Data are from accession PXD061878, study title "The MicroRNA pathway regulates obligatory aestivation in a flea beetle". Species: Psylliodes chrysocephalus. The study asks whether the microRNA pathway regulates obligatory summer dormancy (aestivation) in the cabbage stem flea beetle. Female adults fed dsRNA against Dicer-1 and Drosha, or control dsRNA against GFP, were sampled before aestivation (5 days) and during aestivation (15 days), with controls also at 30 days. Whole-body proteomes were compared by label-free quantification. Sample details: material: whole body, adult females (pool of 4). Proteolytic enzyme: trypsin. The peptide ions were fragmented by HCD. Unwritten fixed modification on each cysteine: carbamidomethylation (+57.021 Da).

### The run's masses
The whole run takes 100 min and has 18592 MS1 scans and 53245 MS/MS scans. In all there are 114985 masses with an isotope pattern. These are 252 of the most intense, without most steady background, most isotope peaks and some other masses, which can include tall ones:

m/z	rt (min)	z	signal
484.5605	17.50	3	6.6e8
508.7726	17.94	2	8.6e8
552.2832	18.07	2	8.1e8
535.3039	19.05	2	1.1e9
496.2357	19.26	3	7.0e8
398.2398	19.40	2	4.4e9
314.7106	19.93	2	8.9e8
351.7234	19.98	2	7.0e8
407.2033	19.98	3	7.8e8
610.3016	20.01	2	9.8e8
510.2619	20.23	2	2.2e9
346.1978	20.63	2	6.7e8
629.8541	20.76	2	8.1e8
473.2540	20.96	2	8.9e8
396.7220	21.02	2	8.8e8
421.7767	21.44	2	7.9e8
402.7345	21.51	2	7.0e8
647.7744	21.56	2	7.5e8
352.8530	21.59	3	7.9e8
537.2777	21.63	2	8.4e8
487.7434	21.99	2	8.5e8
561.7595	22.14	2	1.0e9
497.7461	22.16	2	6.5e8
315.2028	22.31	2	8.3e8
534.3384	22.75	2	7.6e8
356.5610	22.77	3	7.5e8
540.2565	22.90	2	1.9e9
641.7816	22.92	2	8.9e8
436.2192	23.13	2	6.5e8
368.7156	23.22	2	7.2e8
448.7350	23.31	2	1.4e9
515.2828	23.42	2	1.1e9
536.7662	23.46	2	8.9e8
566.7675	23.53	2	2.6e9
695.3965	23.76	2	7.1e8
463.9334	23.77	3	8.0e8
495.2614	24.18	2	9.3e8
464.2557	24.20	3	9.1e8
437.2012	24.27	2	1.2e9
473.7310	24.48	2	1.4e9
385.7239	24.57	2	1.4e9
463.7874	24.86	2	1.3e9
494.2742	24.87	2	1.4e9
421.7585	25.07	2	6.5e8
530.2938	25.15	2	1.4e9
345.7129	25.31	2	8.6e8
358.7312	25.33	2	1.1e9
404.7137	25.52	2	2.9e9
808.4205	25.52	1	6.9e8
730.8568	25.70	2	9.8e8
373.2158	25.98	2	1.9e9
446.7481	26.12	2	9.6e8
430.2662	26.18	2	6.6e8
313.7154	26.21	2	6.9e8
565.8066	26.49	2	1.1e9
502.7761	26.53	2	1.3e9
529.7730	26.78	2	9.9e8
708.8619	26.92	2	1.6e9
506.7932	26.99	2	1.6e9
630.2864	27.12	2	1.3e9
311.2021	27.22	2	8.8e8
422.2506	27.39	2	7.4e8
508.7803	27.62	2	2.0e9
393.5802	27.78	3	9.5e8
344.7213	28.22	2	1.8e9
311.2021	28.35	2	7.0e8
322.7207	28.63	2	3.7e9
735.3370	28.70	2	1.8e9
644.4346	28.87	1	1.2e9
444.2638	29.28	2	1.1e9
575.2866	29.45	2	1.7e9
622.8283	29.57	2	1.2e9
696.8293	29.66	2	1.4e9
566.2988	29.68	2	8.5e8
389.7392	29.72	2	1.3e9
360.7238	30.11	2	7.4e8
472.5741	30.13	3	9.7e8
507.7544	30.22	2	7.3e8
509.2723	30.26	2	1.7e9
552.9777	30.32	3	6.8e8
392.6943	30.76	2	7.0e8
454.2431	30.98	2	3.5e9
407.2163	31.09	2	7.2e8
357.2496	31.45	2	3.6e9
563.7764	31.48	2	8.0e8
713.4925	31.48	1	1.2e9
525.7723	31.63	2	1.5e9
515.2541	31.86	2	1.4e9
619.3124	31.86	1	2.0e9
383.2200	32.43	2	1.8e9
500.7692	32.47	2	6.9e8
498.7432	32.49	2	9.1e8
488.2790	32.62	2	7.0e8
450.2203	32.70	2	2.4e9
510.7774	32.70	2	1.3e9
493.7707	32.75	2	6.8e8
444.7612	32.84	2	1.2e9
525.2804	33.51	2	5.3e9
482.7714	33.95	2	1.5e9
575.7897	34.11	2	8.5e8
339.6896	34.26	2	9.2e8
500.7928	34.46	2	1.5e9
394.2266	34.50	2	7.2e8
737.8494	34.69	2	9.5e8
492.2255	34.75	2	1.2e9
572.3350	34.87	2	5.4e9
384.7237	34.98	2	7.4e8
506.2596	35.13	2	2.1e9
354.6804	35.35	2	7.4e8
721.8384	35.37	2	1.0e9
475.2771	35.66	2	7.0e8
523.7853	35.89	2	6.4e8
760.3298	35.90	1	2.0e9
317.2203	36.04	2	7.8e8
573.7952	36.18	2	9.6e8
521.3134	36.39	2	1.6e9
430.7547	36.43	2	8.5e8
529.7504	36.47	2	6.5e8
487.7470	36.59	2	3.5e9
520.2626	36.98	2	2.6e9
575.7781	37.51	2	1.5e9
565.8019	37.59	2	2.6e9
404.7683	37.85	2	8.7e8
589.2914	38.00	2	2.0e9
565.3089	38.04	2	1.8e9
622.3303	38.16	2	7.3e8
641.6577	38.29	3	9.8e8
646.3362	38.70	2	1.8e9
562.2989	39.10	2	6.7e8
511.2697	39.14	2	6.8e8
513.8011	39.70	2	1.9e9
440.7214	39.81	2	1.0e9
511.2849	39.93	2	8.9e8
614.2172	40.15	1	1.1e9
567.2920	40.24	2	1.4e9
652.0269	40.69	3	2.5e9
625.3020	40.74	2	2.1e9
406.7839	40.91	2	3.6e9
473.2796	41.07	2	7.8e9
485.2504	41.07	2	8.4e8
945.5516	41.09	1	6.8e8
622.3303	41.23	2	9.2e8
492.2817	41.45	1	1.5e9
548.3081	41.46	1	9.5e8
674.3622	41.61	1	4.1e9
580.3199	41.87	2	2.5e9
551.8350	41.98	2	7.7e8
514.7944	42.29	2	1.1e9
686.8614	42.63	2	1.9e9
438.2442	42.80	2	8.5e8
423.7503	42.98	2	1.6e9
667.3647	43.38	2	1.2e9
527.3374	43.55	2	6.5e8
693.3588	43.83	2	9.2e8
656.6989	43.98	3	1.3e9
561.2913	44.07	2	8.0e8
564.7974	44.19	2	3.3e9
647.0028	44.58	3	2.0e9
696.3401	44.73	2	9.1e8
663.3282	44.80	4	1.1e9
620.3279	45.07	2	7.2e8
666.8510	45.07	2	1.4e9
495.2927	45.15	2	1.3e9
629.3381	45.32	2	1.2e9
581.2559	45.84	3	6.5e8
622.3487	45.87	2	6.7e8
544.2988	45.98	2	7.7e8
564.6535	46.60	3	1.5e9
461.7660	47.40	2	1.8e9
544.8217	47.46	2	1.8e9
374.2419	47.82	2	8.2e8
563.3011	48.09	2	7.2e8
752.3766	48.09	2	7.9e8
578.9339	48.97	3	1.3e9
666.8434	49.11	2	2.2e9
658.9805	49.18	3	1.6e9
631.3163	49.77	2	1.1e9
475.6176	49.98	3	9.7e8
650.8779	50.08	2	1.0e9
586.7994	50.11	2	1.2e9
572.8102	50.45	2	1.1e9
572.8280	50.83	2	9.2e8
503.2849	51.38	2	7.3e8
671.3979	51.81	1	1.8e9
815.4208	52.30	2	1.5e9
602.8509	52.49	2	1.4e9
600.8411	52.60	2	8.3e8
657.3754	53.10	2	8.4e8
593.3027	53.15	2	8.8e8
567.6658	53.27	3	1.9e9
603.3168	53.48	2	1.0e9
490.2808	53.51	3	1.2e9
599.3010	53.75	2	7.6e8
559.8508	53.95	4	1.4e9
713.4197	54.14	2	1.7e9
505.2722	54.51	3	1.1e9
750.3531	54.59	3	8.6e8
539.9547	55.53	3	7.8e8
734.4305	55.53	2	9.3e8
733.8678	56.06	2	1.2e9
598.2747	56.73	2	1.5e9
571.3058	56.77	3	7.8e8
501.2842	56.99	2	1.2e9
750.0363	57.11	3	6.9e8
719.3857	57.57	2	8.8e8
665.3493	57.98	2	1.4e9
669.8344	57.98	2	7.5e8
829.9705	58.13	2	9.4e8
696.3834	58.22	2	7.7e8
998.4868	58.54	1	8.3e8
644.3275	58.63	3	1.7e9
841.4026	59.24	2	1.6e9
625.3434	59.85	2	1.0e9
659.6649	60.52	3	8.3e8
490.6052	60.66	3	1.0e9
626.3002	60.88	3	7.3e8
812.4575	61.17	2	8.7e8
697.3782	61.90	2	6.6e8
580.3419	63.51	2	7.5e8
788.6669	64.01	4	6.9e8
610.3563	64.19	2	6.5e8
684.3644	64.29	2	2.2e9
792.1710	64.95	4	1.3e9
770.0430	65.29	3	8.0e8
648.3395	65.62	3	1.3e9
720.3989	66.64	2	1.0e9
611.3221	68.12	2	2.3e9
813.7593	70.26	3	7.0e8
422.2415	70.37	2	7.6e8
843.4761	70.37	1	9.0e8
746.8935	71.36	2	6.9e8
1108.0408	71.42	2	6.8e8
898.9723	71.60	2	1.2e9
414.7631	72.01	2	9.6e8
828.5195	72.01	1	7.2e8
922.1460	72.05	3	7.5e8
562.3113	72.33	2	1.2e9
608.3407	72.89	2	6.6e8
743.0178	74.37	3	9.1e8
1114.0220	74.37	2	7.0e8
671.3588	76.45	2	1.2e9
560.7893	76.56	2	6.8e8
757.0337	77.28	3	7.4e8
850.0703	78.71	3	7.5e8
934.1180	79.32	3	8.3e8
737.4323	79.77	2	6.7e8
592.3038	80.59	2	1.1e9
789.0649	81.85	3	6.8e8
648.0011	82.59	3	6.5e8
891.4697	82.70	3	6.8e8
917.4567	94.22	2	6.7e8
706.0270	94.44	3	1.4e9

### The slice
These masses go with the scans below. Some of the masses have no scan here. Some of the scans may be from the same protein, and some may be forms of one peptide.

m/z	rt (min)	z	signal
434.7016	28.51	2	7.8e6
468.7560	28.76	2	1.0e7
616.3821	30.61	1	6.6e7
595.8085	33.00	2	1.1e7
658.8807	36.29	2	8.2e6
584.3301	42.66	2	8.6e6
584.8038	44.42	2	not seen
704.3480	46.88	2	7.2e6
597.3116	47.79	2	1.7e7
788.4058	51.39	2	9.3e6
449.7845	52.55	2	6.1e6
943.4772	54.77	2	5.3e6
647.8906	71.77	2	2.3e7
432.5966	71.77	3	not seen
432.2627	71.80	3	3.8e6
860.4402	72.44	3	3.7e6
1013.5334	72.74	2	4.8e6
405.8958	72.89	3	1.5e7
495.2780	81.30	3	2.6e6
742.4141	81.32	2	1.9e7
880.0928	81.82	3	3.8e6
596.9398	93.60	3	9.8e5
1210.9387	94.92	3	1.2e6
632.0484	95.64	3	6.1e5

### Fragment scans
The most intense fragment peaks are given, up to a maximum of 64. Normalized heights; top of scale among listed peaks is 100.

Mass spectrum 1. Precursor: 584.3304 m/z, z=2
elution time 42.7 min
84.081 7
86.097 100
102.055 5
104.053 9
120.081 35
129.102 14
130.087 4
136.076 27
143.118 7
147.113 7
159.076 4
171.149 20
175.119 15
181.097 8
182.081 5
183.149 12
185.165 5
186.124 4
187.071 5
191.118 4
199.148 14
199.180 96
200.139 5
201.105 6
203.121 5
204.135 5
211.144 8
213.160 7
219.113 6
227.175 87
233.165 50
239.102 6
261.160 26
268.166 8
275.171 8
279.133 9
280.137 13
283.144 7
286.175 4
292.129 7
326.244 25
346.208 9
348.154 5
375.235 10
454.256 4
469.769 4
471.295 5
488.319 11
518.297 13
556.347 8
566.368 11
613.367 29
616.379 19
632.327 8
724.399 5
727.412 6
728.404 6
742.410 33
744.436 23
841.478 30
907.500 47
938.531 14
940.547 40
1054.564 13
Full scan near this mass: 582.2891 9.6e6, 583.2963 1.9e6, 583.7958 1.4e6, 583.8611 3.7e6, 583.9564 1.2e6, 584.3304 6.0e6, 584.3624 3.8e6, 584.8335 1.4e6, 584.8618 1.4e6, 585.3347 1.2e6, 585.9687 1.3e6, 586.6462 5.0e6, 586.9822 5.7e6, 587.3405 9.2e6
Sequence: IFYQQLSIR, probability 99%
Source protein: Ubiquitin carboxyl-terminal hydrolase 7 (PSYICH_LOCUS1985, A0A9P0CJ07)
Marked peaks:
- 86.10: L/I immonium
- 120.08: F immonium
- 136.08: Y immonium
- 175.12: y1
- 233.17: a2
- 261.16: b2
- 375.24: y3
- 454.26: y7++
- 471.30: y4-NH3
- 488.32: y4
- 616.38: y5
- 727.41: y6-NH3
- 744.44: y6
- 907.50: y7
- 1054.56: y8
Likely also present: IIVVEGPLAAGK/2 at m/z 583.86, with y1 147.11, y2 204.14, b2 227.18, y3 275.17, b3 326.24, y4 346.21, y6 556.35, y7 613.37, y8 742.41, y9 841.48, y10 940.55

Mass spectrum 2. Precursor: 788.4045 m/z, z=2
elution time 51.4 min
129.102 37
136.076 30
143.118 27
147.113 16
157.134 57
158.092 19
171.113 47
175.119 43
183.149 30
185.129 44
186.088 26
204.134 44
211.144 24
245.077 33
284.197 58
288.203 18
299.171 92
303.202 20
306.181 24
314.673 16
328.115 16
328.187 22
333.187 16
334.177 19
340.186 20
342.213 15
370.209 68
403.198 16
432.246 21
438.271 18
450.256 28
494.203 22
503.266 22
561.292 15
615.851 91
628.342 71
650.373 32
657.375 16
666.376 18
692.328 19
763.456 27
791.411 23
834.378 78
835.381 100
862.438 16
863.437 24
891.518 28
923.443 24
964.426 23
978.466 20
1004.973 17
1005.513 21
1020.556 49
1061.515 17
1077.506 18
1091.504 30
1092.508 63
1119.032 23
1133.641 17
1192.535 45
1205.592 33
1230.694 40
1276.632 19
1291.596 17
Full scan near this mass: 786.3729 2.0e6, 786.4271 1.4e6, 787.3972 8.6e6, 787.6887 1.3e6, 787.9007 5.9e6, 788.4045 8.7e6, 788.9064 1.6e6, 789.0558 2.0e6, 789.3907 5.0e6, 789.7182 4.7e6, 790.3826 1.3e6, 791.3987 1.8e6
Sequence: EDTPLEQLSITTTK, probability 90%
Source protein: Ubiquitin carboxyl-terminal hydrolase 7 (PSYICH_LOCUS1985, A0A9P0CJ07)
Marked peaks:
- 129.10: y1-H2O
- 147.11: y1
- 245.08: b2
- 328.12: b3-H2O
- 340.19: PLE internal
- 432.25: y4-H2O
- 450.26: y4
- 615.85: y11++
- 650.37: y6
- 657.38: y12-H2O++
- 666.38: y12++
- 763.46: y7
- 891.52: y8
- 1020.56: y9
- 1133.64: y10
- 1230.69: y11

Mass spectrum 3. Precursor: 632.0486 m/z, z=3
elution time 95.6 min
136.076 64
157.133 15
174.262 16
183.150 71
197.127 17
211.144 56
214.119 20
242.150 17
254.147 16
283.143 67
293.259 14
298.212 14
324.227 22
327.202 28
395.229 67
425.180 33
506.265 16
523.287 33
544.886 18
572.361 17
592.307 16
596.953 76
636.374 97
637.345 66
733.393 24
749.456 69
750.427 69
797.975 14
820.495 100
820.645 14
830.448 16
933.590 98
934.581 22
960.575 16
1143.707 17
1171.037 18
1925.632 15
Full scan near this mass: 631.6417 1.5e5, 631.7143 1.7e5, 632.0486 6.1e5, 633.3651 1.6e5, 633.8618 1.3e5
Sequence: YFNVLLPILALLQFTK isolated at M+1, probability 99%
Source protein: Beta-galactosidase (PSYICH_LOCUS10103, A0A9P0D495)
Marked peaks:
- 136.08: Y immonium
- 183.15: LP-CO internal
- 211.14: LP internal
- 214.12: NV internal
- 242.15: LQ internal
- 283.14: a2
- 298.21: ILA internal
- 324.23: LLP internal
- 327.20: NVL internal
- 395.23: y3
- 425.18: b3
- 506.27: y4-NH3
- 523.29: y4
- 572.36: y10++
- 636.37: y5
- 637.35: b5
- 733.39: b6-NH3
- 749.46: y6
- 750.43: b6
- 820.50: y7
- 830.45: b7-NH3
- 933.59: y8
- 1143.71: y10

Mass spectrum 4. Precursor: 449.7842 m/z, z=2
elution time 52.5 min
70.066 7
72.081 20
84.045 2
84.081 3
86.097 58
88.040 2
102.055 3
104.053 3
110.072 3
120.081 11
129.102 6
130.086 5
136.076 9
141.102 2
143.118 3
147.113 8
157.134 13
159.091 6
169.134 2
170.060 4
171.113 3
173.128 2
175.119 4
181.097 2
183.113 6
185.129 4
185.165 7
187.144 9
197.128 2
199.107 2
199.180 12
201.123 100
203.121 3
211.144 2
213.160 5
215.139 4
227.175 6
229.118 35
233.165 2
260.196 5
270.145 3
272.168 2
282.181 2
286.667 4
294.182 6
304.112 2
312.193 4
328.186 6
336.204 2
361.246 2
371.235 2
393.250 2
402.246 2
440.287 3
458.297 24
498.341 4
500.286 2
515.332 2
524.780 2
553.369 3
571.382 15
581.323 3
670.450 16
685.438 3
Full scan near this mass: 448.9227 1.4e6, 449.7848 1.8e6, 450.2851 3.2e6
Sequence: DLVLPTIK, probability 99%
Source protein: Uncharacterized protein (PSYICH_LOCUS676, A0A9P0CB89)
Marked peaks:
- 70.07: P immonium
- 72.08: V immonium
- 84.08: K-NH3 immonium
- 86.10: L/I immonium
- 88.04: a1
- 129.10: y1-H2O
- 130.09: y1-NH3
- 147.11: y1
- 171.11: PT-CO internal
- 181.10: PT-H2O internal
- 185.17: LV-CO internal
- 187.14: TI-CO internal
- 197.13: TI-H2O internal
- 199.11: PT internal
- 201.12: a2
- 211.14: LP internal
- 213.16: LV internal
- 215.14: TI internal
- 229.12: b2
- 260.20: y2
- 294.18: LPT-H2O internal
- 312.19: LPT internal
- 328.19: b3
- 361.25: y3
- 440.29: y4-H2O
- 458.30: y4
- 553.37: y5-H2O
- 571.38: y5
- 670.45: y6

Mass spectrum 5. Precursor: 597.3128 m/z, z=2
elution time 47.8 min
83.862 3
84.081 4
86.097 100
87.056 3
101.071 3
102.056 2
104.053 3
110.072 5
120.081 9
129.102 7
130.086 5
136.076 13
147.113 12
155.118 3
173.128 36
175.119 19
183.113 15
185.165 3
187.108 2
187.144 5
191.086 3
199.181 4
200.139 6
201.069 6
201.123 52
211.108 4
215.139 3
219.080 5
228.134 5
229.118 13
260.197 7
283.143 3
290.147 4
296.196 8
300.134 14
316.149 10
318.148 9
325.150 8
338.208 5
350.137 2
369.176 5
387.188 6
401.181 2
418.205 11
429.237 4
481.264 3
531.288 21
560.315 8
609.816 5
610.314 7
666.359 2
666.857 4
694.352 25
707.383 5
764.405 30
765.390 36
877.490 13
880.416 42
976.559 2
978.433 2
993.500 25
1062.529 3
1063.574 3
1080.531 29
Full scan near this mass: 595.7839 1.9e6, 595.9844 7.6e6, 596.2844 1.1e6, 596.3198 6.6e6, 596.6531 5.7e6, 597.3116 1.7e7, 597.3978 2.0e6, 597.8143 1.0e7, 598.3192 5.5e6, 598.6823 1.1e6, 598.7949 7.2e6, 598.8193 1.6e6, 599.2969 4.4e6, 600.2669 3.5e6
Sequence: ISLDAYLQDR, probability 99%
Source protein: Ubiquitin carboxyl-terminal hydrolase 7 (PSYICH_LOCUS1985, A0A9P0CJ07)
Marked peaks:
- 86.10: L/I immonium
- 101.07: Q immonium
- 136.08: Y immonium
- 173.13: a2
- 175.12: y1
- 183.11: b2-H2O
- 201.12: b2
- 229.12: LD internal
- 290.15: y2
- 296.20: b3-H2O
- 316.15: SLD internal
- 350.14: DAY internal
- 387.19: SLDA internal
- 401.18: y3-NH3
- 418.21: y3
- 429.24: b4
- 531.29: y4
- 694.35: y5
- 765.39: y6
- 880.42: y7
- 993.50: y8
- 1062.53: y9-H2O
- 1080.53: y9

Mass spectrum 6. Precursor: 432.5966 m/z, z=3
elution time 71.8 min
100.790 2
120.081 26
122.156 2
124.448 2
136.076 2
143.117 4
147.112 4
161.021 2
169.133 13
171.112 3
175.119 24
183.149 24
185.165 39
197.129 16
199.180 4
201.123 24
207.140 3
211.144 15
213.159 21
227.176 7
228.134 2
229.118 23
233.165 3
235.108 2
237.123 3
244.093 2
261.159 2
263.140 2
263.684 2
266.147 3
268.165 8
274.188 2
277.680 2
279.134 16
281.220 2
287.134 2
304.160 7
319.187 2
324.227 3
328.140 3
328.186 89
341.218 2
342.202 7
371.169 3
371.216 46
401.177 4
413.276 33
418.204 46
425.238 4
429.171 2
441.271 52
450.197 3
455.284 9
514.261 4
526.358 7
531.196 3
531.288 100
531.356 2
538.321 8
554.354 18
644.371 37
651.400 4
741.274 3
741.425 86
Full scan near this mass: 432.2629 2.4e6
Sequence: LVDIIPLLNER isolated at M+1, probability 99%
Source protein: Ubiquitin carboxyl-terminal hydrolase 7 (PSYICH_LOCUS1985, A0A9P0CJ07)
Marked peaks:
- 175.12: y1
- 183.15: IP-CO internal
- 185.17: a2
- 199.18: II-CO internal
- 201.12: DI-CO internal
- 211.14: IP internal
- 213.16: b2
- 227.18: II internal
- 228.13: LN internal
- 229.12: DI internal
- 244.09: NE internal
- 266.15: y4++
- 287.13: y2-NH3
- 304.16: y2
- 324.23: IIP internal
- 328.19: b3
- 341.22: LLN internal
- 342.20: DII internal
- 371.22: y6++
- 401.18: y3-NH3
- 413.28: a4
- 418.20: y3
- 441.27: b4
- 514.26: y4-NH3
- 526.36: a5
- 531.29: y4
- 554.35: b5
- 644.37: y5
- 651.40: b6
- 741.43: y6

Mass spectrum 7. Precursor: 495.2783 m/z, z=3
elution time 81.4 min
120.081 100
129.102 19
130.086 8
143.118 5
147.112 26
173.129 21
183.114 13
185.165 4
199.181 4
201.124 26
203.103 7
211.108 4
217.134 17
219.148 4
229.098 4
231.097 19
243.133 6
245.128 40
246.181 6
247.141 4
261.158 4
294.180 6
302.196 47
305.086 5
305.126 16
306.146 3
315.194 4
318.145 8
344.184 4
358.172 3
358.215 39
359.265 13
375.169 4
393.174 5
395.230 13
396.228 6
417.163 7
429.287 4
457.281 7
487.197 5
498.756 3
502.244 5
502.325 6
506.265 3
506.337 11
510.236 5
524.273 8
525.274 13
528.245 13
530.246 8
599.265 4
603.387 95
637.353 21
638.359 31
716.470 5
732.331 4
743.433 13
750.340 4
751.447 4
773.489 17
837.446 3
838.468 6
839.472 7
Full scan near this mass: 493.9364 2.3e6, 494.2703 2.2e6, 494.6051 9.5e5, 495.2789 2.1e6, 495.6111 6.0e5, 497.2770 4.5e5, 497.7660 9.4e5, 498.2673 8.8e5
Sequence: EVFSTFGIPFLVK, probability 99%
Source protein: Ubiquitin carboxyl-terminal hydrolase 7 (PSYICH_LOCUS1985, A0A9P0CJ07)
Marked peaks:
- 120.08: F immonium
- 129.10: y1-H2O
- 130.09: y1-NH3
- 147.11: y1
- 201.12: a2
- 211.11: b2-H2O
- 217.13: PF-CO internal
- 245.13: PF internal
- 246.18: y2
- 261.16: FL internal
- 302.20: y5++
- 306.15: TFG internal
- 358.17: b3-H2O
- 358.22: IPF internal
- 359.27: y3
- 393.17: STFG internal
- 457.28: PFLV internal
- 506.34: y4
- 603.39: y5
- 716.47: y6
- 750.34: b7-H2O
- 773.49: y7

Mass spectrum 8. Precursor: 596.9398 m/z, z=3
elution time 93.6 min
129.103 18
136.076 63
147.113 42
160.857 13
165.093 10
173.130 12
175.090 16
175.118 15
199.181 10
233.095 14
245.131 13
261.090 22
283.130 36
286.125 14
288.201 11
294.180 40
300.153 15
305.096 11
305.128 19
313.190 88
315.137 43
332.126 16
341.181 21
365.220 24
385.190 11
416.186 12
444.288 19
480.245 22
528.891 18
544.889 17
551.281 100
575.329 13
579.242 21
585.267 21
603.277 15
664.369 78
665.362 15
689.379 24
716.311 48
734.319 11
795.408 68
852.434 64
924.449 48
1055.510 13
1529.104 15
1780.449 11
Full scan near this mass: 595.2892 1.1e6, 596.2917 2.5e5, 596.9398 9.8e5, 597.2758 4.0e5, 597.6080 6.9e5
Sequence: MATVAEMMEMLADAFK, probability 99%
Source protein: Ubiquitin carboxyl-terminal hydrolase 7 (PSYICH_LOCUS1985, A0A9P0CJ07)
Marked peaks:
- 129.10: y1-H2O
- 147.11: y1
- 175.09: a2
- 233.10: EM-CO internal
- 245.13: ML internal
- 261.09: EM internal
- 286.13: b3-H2O
- 294.18: y2
- 300.15: VAE internal
- 332.13: AEM internal
- 365.22: y3
- 385.19: b4-H2O
- 480.25: y4
- 551.28: y5
- 585.27: b6-H2O
- 603.28: b6
- 664.37: y6
- 716.31: b7-H2O
- 734.32: b7
- 795.41: y7
- 924.45: y8

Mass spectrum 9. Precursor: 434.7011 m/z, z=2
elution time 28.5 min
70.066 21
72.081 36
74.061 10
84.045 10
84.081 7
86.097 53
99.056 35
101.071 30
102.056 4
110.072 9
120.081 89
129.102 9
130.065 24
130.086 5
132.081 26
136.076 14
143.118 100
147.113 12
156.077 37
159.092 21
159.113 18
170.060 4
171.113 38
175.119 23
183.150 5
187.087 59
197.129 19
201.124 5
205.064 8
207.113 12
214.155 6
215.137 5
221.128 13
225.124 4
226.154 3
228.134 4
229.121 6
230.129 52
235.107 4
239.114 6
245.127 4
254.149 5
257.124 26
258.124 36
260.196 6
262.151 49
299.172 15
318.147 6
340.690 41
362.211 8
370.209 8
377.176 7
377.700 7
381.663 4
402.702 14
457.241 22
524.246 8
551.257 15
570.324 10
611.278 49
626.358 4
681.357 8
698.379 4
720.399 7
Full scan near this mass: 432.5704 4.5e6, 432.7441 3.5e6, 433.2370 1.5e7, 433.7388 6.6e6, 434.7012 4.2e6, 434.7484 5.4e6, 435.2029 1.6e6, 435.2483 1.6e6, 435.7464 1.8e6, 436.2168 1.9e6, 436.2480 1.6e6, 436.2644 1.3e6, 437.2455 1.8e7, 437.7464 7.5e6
Sequence: AWSFDSR, probability 98%
Source protein: Uncharacterized protein (PSYICH_LOCUS676, A0A9P0CB89)
Marked peaks:
- 120.08: F immonium
- 159.09: W immonium
- 175.12: y1
- 230.13: a2
- 245.13: y2-NH3
- 258.12: b2
- 262.15: y2
- 377.18: y3
- 524.25: y4
- 611.28: y5

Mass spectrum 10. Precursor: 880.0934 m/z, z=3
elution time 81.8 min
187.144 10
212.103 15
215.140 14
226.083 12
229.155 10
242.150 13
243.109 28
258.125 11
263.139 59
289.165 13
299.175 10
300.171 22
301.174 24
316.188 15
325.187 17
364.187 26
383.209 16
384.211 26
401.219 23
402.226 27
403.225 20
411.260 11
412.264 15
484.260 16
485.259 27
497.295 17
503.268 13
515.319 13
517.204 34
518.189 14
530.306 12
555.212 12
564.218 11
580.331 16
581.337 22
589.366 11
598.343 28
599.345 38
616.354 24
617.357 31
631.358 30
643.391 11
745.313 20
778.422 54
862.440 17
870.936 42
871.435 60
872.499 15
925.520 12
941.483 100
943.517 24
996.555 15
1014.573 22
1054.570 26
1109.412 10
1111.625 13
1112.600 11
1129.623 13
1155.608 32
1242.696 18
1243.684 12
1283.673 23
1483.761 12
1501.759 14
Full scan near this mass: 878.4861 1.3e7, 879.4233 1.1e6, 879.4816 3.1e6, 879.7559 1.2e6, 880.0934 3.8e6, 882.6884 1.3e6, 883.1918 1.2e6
Sequence: NQGATCYMNSLLQTLYFTNQLR isolated at M+2, probability 90%
Source protein: Ubiquitin carboxyl-terminal hydrolase 7 (PSYICH_LOCUS1985, A0A9P0CJ07)
Marked peaks:
- 226.08: b2-NH3
- 243.11: b2
- 530.31: y4
- 631.36: y5
- 778.42: y6
- 941.48: y7
- 1054.57: y8
- 1109.41: b10-H2O
- 1155.61: y9
- 1283.67: y10

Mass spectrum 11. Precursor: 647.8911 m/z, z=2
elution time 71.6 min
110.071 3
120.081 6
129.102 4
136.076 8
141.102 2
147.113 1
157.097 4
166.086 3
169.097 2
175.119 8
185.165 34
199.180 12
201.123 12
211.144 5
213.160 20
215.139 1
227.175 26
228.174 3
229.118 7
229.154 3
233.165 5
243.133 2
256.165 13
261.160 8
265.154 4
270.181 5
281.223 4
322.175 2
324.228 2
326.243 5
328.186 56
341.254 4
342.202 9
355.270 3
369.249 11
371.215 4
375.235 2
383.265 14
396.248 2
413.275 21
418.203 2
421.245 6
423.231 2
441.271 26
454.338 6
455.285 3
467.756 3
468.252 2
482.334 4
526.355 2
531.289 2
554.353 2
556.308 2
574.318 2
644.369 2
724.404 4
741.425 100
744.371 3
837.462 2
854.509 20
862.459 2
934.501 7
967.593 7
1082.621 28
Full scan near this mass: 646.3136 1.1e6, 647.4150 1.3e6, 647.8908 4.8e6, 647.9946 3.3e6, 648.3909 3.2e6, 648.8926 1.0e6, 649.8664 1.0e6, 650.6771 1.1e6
Sequence: LVDIIPLLNER, probability 99%
Source protein: Ubiquitin carboxyl-terminal hydrolase 7 (PSYICH_LOCUS1985, A0A9P0CJ07)
Marked peaks:
- 175.12: y1
- 185.17: a2
- 199.18: II-CO internal
- 201.12: DI-CO internal
- 211.14: IP internal
- 213.16: b2
- 227.18: II internal
- 229.12: DI internal
- 324.23: IIP internal
- 328.19: b3
- 342.20: DII internal
- 371.22: y6++
- 413.28: a4
- 418.20: y3
- 441.27: b4
- 531.29: y4
- 554.35: b5
- 644.37: y5
- 724.40: y6-NH3
- 741.43: y6
- 854.51: y7
- 967.59: y8
- 1082.62: y9

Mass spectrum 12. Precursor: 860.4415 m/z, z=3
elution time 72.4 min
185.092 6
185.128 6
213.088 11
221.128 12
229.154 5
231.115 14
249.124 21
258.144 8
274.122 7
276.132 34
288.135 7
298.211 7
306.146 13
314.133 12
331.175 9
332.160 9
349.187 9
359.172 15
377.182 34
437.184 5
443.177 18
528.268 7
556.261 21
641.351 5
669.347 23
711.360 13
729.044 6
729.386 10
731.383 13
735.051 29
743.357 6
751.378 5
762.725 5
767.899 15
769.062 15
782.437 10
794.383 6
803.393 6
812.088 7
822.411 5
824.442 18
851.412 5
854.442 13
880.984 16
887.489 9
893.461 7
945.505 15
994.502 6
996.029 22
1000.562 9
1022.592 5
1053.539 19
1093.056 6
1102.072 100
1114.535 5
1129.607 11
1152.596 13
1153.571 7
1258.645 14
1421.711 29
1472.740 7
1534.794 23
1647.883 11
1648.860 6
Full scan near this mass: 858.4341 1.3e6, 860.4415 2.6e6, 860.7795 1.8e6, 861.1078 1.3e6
Sequence: AGFTPDTELLLYEEIRPNMIEK, probability 99%
Source protein: Ubiquitin carboxyl-terminal hydrolase 7 (PSYICH_LOCUS1985, A0A9P0CJ07)
Marked peaks:
- 185.09: PD-CO internal
- 213.09: PD internal
- 221.13: FT-CO internal
- 231.12: FT-H2O internal
- 249.12: FT internal
- 258.14: y2-H2O
- 276.13: b3
- 288.14: GFT-H2O internal
- 306.15: GFT internal
- 314.13: TPD internal
- 349.19: a4
- 359.17: b4-H2O
- 377.18: b4
- 443.18: PDTE internal
- 556.26: PDTEL internal
- 669.35: PDTELL internal
- 711.36: y11++
- 731.38: y6
- 767.90: y12++
- 824.44: y13++
- 854.44: precursor-H2O+++
- 880.98: y14++
- 945.51: y15++
- 996.03: y16++
- 1000.56: y8
- 1053.54: y17++
- 1093.06: y18-H2O++
- 1102.07: y18++
- 1129.61: y9
- 1152.60: b20++
- 1258.65: y10
- 1421.71: y11
- 1534.79: y12
- 1647.88: y13

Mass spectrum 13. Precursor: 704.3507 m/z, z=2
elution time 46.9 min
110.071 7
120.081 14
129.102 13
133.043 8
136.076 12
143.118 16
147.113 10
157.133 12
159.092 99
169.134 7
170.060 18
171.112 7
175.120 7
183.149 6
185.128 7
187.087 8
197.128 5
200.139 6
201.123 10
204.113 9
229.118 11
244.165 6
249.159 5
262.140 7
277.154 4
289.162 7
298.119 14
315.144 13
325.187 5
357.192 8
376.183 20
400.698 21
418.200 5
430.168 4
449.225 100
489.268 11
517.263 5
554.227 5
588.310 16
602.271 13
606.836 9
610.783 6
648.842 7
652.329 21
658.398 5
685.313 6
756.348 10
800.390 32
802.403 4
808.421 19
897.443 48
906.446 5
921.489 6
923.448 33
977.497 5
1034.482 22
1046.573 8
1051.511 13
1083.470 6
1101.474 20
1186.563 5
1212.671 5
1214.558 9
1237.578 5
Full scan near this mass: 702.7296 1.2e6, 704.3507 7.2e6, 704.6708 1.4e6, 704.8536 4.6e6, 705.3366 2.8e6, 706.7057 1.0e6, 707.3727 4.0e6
Sequence: GLWQDGVYLNDK, probability 99%
Source protein: Beta-galactosidase (PSYICH_LOCUS10103, A0A9P0D495)
Marked peaks:
- 129.10: y1-H2O
- 136.08: Y immonium
- 143.12: a2
- 147.11: y1
- 159.09: W immonium
- 171.11: b2
- 262.14: y2
- 357.19: b3
- 376.18: y3
- 489.27: y4
- 610.78: y10-NH3++
- 652.33: y5
- 808.42: y7
- 923.45: y8
- 1034.48: y9-NH3
- 1051.51: y9
- 1237.58: y10

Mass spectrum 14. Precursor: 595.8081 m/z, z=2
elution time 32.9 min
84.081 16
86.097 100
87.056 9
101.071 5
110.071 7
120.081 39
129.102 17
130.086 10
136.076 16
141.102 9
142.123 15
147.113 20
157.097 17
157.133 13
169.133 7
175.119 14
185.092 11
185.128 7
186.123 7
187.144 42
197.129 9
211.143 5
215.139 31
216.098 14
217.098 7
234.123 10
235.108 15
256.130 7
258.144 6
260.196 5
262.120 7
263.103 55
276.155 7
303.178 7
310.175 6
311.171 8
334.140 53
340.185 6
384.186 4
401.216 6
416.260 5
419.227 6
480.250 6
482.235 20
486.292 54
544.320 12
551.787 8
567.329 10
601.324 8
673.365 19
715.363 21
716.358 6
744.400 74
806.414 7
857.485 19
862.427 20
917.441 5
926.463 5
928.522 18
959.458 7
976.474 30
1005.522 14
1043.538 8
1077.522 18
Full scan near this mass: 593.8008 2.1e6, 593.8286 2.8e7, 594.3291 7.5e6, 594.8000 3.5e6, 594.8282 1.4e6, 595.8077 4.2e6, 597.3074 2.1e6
Sequence: ITNFNDPLEK, probability 99%
Source protein: Ubiquitin carboxyl-terminal hydrolase 7 (PSYICH_LOCUS1985, A0A9P0CJ07)
Marked peaks:
- 84.08: K-NH3 immonium
- 86.10: L/I immonium
- 87.06: N immonium
- 120.08: F immonium
- 129.10: y1-H2O
- 130.09: y1-NH3
- 147.11: y1
- 187.14: a2
- 197.13: b2-H2O
- 211.14: PL internal
- 215.14: b2
- 216.10: TN internal
- 234.12: NF-CO internal
- 258.14: y2-H2O
- 262.12: NF internal
- 276.16: y2
- 311.17: b3-H2O
- 340.19: PLE internal
- 486.29: y4
- 601.32: y5
- 715.36: y6
- 862.43: y7
- 976.47: y8
- 1077.52: y9

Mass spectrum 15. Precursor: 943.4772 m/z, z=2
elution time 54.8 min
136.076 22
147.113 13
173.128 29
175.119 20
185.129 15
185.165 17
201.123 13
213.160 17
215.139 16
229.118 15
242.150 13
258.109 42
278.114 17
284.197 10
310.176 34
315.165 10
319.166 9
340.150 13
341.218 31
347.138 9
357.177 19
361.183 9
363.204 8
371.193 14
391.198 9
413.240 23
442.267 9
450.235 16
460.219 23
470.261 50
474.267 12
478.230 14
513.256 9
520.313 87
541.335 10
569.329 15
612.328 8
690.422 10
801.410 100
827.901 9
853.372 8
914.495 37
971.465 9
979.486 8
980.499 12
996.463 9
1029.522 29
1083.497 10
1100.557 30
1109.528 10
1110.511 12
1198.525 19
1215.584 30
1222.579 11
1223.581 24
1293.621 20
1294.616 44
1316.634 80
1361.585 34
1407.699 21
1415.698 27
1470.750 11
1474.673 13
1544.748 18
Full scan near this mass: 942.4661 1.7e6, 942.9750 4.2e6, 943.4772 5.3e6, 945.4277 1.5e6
Sequence: VLQEVTDADIPTELADR isolated at M+1, probability 90%
Source protein: Ubiquitin carboxyl-terminal hydrolase 7 (PSYICH_LOCUS1985, A0A9P0CJ07)
Marked peaks:
- 173.13: VT-CO internal
- 175.12: y1
- 185.13: LA internal
- 185.17: a2
- 201.12: VT internal
- 213.16: b2
- 229.12: EV internal
- 242.15: LQ internal
- 258.11: QE internal
- 341.22: b3
- 357.18: QEV internal
- 361.18: y3
- 371.19: LQE internal
- 442.27: a4
- 470.26: b4
- 474.27: y4
- 541.34: a5
- 569.33: b5
- 801.41: y7
- 827.90: y15-H2O++
- 914.50: y8
- 971.47: b9
- 1029.52: y9
- 1100.56: y10
- 1215.58: y11
- 1316.63: y12
- 1415.70: y13
- 1544.75: y14

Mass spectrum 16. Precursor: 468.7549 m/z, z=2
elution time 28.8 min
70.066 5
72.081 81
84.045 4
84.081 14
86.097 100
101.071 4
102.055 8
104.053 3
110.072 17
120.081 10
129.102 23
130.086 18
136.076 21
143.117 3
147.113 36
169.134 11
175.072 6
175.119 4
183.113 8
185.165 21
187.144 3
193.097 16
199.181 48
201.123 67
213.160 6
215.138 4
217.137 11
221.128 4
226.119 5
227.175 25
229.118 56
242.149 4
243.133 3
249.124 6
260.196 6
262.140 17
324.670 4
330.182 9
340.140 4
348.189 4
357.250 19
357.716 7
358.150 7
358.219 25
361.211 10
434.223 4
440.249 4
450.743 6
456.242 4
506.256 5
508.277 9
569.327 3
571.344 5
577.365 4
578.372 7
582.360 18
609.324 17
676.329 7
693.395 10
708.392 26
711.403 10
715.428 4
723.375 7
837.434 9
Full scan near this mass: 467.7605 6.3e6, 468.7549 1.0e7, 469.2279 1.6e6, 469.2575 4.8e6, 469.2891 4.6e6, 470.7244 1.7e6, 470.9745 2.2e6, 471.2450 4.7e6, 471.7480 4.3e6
Sequence: VEVTFVDK, probability 99%
Source protein: Ubiquitin carboxyl-terminal hydrolase 7 (PSYICH_LOCUS1985, A0A9P0CJ07)
Marked peaks:
- 72.08: V immonium
- 84.05: E-H2O immonium
- 84.08: K-NH3 immonium
- 102.06: E immonium
- 120.08: F immonium
- 129.10: y1-H2O
- 130.09: y1-NH3
- 147.11: y1
- 201.12: a2
- 229.12: b2
- 262.14: y2
- 330.18: VTF-H2O internal
- 348.19: VTF internal
- 361.21: y3
- 508.28: y4
- 609.32: y5
- 708.39: y6
- 837.43: y7

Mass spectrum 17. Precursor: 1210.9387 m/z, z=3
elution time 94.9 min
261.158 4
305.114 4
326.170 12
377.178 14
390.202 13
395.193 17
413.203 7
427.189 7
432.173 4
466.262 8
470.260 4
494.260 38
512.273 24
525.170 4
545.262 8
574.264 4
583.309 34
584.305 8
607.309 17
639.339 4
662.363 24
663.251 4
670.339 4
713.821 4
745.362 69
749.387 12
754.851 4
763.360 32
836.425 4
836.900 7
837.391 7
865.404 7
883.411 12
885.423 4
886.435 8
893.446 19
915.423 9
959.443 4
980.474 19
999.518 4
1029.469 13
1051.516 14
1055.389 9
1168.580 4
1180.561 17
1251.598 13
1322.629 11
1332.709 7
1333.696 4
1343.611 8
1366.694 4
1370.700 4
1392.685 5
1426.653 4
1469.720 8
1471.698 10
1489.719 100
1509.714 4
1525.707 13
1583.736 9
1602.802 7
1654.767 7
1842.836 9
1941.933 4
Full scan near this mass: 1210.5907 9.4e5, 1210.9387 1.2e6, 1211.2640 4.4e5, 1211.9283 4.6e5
Sequence: AVLDAAENMNPWNVFLELLPPDSGQSTLPTFDK isolated at M+1, probability 90%
Source protein: Ubiquitin carboxyl-terminal hydrolase 7 (PSYICH_LOCUS1985, A0A9P0CJ07)
Marked peaks:
- 390.20: FLE internal
- 470.26: b5
- 607.31: y5
- 670.34: b7
- 745.36: y14++
- 915.42: b9
- 1029.47: b10
- 1426.65: b13
- 1471.70: y14-H2O
- 1489.72: y14
- 1525.71: b14
- 1602.80: y15
- 1654.77: b15-H2O

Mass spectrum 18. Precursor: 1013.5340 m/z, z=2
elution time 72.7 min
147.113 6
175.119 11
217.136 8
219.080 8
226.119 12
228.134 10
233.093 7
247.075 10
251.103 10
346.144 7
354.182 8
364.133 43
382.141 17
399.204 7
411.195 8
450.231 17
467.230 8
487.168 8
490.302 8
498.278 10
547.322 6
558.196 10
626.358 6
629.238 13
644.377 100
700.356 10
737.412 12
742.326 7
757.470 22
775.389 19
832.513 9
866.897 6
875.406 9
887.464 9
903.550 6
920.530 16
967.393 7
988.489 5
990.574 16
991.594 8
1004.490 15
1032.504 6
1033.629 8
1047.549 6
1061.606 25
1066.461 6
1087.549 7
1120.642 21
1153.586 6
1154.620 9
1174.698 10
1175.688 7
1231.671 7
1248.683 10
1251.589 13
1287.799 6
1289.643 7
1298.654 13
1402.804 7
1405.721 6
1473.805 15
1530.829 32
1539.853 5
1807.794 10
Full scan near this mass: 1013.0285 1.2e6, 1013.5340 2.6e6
Sequence: YSMIGPQQSLYLPGPFVK isolated at M+1, probability 99%
Source protein: Beta-galactosidase (PSYICH_LOCUS10103, A0A9P0D495)
Marked peaks:
- 147.11: y1
- 219.08: SM internal
- 226.12: PQ internal
- 233.09: b2-H2O
- 251.10: b2
- 364.13: b3-H2O
- 382.14: b3
- 399.20: MIGP internal
- 411.20: GPQQ internal
- 490.30: y4
- 547.32: y5
- 644.38: y6
- 737.41: y13++
- 757.47: y7
- 920.53: y8
- 1120.64: y10
- 1231.67: y11-NH3
- 1248.68: y11
- 1251.59: b11-NH3
- 1473.81: y13
- 1530.83: y14

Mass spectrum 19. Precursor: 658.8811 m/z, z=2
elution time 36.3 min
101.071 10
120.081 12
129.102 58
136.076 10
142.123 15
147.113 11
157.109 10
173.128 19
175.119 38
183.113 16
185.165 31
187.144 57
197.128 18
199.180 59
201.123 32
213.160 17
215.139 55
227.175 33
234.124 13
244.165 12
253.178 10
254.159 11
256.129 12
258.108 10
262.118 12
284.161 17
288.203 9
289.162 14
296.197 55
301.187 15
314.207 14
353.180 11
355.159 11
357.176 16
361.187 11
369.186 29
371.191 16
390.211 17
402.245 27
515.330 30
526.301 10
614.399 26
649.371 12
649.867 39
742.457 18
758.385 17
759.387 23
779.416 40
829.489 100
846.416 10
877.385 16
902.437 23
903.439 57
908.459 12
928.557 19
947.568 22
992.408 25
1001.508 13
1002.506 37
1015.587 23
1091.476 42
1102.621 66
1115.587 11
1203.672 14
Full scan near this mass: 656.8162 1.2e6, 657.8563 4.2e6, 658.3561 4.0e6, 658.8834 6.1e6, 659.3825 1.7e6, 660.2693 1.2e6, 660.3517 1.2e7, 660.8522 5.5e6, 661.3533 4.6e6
Sequence: ITSSVSQVILNR, probability 99%
Source protein: Uncharacterized protein (PSYICH_LOCUS676, A0A9P0CB89)
Marked peaks:
- 101.07: Q immonium
- 157.11: y1-H2O
- 175.12: y1
- 187.14: a2
- 197.13: b2-H2O
- 215.14: b2
- 284.16: b3-H2O
- 289.16: y2
- 371.19: b4-H2O
- 402.25: y3
- 515.33: y4
- 614.40: y5
- 742.46: y6
- 829.49: y7
- 928.56: y8
- 1015.59: y9
- 1102.62: y10
- 1203.67: y11
Likely also present: VTIVGSPEAQWK/2 at m/z 657.86, with y1 147.11, b2 201.12, b3 314.21, y6 758.39, y8 902.44, y9 1001.51

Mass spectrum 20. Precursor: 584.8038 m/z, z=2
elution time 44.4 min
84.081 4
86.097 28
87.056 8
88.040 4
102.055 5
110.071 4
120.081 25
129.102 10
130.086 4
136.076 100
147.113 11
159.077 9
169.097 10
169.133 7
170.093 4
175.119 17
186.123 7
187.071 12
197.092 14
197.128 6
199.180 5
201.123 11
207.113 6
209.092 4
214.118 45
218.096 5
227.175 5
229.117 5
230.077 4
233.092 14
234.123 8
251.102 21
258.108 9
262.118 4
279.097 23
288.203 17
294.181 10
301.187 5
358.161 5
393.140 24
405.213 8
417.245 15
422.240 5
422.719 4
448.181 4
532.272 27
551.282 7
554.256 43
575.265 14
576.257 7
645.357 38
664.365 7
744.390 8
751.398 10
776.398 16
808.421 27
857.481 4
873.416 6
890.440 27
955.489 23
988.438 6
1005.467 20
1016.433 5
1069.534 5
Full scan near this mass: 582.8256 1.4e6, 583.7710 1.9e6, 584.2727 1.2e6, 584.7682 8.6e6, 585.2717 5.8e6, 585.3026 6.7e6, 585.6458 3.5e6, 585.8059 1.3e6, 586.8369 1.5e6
Sequence: VNFGSLEQFK, probability 99%
Source protein: Beta-galactosidase (PSYICH_LOCUS10103, A0A9P0D495)
Marked peaks:
- 84.08: K-NH3 immonium
- 86.10: L/I immonium
- 87.06: N immonium
- 102.06: E immonium
- 120.08: F immonium
- 129.10: y1-H2O
- 130.09: y1-NH3
- 147.11: y1
- 186.12: a2
- 197.09: b2-NH3
- 214.12: b2
- 294.18: y2
- 405.21: y3-NH3
- 422.24: y3
- 551.28: y4
- 664.37: y5
- 751.40: y6
- 808.42: y7
- 955.49: y8
- 1005.47: b9-NH3
- 1069.53: y9

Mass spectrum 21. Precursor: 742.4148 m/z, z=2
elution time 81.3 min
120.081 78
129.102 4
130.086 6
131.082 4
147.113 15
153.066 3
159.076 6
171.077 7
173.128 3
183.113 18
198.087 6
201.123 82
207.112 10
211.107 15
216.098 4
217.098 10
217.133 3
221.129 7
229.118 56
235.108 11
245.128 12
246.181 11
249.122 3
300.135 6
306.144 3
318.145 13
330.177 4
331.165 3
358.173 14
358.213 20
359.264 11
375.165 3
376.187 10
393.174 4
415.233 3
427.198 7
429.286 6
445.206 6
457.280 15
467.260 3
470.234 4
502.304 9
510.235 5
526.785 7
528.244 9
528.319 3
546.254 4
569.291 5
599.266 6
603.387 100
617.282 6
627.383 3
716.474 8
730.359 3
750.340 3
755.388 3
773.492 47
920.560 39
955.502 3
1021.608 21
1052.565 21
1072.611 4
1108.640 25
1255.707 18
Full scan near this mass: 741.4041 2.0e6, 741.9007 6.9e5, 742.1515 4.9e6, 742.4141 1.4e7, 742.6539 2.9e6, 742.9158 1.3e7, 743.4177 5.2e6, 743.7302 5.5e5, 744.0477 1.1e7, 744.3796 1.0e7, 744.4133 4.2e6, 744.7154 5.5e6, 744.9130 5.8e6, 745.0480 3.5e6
The same neutral mass as scan 7, at another charge and at about the same time. Recurring here: that scan's y1, y2, y3, y5, y6 and y7.
Sequence: EVFSTFGIPFLVK, probability 99%
Source protein: Ubiquitin carboxyl-terminal hydrolase 7 (PSYICH_LOCUS1985, A0A9P0CJ07)
Marked peaks:
- 120.08: F immonium
- 129.10: y1-H2O
- 130.09: y1-NH3
- 147.11: y1
- 201.12: a2
- 207.11: FS-CO internal
- 211.11: b2-H2O
- 217.10: FS-H2O internal
- 217.13: PF-CO internal
- 221.13: TF-CO internal
- 229.12: b2
- 235.11: FS internal
- 245.13: PF internal
- 246.18: y2
- 249.12: TF internal
- 306.14: TFG internal
- 358.17: b3-H2O
- 358.21: IPF internal
- 359.26: y3
- 376.19: b3
- 393.17: STFG internal
- 415.23: FGIP internal
- 445.21: b4-H2O
- 457.28: PFLV internal
- 502.30: y9-H2O++
- 546.25: b5-H2O
- 603.39: y5
- 716.47: y6
- 750.34: b7-H2O
- 773.49: y7
- 920.56: y8
- 1021.61: y9
- 1108.64: y10
- 1255.71: y11

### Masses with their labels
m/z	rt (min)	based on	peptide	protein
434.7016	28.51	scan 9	AWSFDSR	Uncharacterized protein (A0A9P0CB89)
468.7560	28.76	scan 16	VEVTFVDK	Ubiquitin carboxyl-terminal hydrolase 7 (A0A9P0CJ07)
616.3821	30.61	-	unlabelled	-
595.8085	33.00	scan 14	ITNFNDPLEK	Ubiquitin carboxyl-terminal hydrolase 7 (A0A9P0CJ07)
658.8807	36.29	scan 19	ITSSVSQVILNR	Uncharacterized protein (A0A9P0CB89)
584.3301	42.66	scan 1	IFYQQLSIR	Ubiquitin carboxyl-terminal hydrolase 7 (A0A9P0CJ07)
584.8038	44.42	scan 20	VNFGSLEQFK	Beta-galactosidase (A0A9P0D495)
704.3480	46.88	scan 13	GLWQDGVYLNDK	Beta-galactosidase (A0A9P0D495)
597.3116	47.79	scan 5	ISLDAYLQDR	Ubiquitin carboxyl-terminal hydrolase 7 (A0A9P0CJ07)
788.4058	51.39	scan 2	EDTPLEQLSITTTK	Ubiquitin carboxyl-terminal hydrolase 7 (A0A9P0CJ07)
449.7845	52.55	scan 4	DLVLPTIK	Uncharacterized protein (A0A9P0CB89)
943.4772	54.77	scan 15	VLQEVTDADIPTELADR isolated at M+1	Ubiquitin carboxyl-terminal hydrolase 7 (A0A9P0CJ07)
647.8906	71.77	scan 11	LVDIIPLLNER	Ubiquitin carboxyl-terminal hydrolase 7 (A0A9P0CJ07)
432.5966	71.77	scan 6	LVDIIPLLNER isolated at M+1	Ubiquitin carboxyl-terminal hydrolase 7 (A0A9P0CJ07)
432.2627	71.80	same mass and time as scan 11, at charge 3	LVDIIPLLNER	Ubiquitin carboxyl-terminal hydrolase 7 (A0A9P0CJ07)
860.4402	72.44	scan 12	AGFTPDTELLLYEEIRPNMIEK	Ubiquitin carboxyl-terminal hydrolase 7 (A0A9P0CJ07)
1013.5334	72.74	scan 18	YSMIGPQQSLYLPGPFVK isolated at M+1	Beta-galactosidase (A0A9P0D495)
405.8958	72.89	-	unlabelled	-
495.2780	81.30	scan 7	EVFSTFGIPFLVK	Ubiquitin carboxyl-terminal hydrolase 7 (A0A9P0CJ07)
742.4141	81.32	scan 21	EVFSTFGIPFLVK	Ubiquitin carboxyl-terminal hydrolase 7 (A0A9P0CJ07)
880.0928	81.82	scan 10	NQGATCYMNSLLQTLYFTNQLR isolated at M+2	Ubiquitin carboxyl-terminal hydrolase 7 (A0A9P0CJ07)
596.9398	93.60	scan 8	MATVAEMMEMLADAFK	Ubiquitin carboxyl-terminal hydrolase 7 (A0A9P0CJ07)
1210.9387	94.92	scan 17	AVLDAAENMNPWNVFLELLPPDSGQSTLPTFDK isolated at M+1	Ubiquitin carboxyl-terminal hydrolase 7 (A0A9P0CJ07)
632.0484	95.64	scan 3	YFNVLLPILALLQFTK isolated at M+1	Beta-galactosidase (A0A9P0D495)

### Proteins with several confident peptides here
- Scans 1, 2, 5, 6, 7, 8, 10, 11, 12, 14, 15, 16, 17 and 21: 12 peptides of Ubiquitin carboxyl-terminal hydrolase 7 (PSYICH_LOCUS1985, A0A9P0CJ07). These scans cover residues 234-255, 447-456, 545-561, 617-632, 665-697, 729-771, 809-816, 891-899, 971-984 and 1013-1025 of its 1118 residues.
- Scans 3, 13, 18 and 20: 4 peptides of Beta-galactosidase (PSYICH_LOCUS10103, A0A9P0D495). These scans cover residues 158-173, 507-516, 520-531 and 602-619 of its 652 residues.
- Scans 4, 9 and 19: 3 peptides of Uncharacterized protein (PSYICH_LOCUS676, A0A9P0CB89). These scans cover residues 97-103, 153-160 and 473-484 of its 572 residues.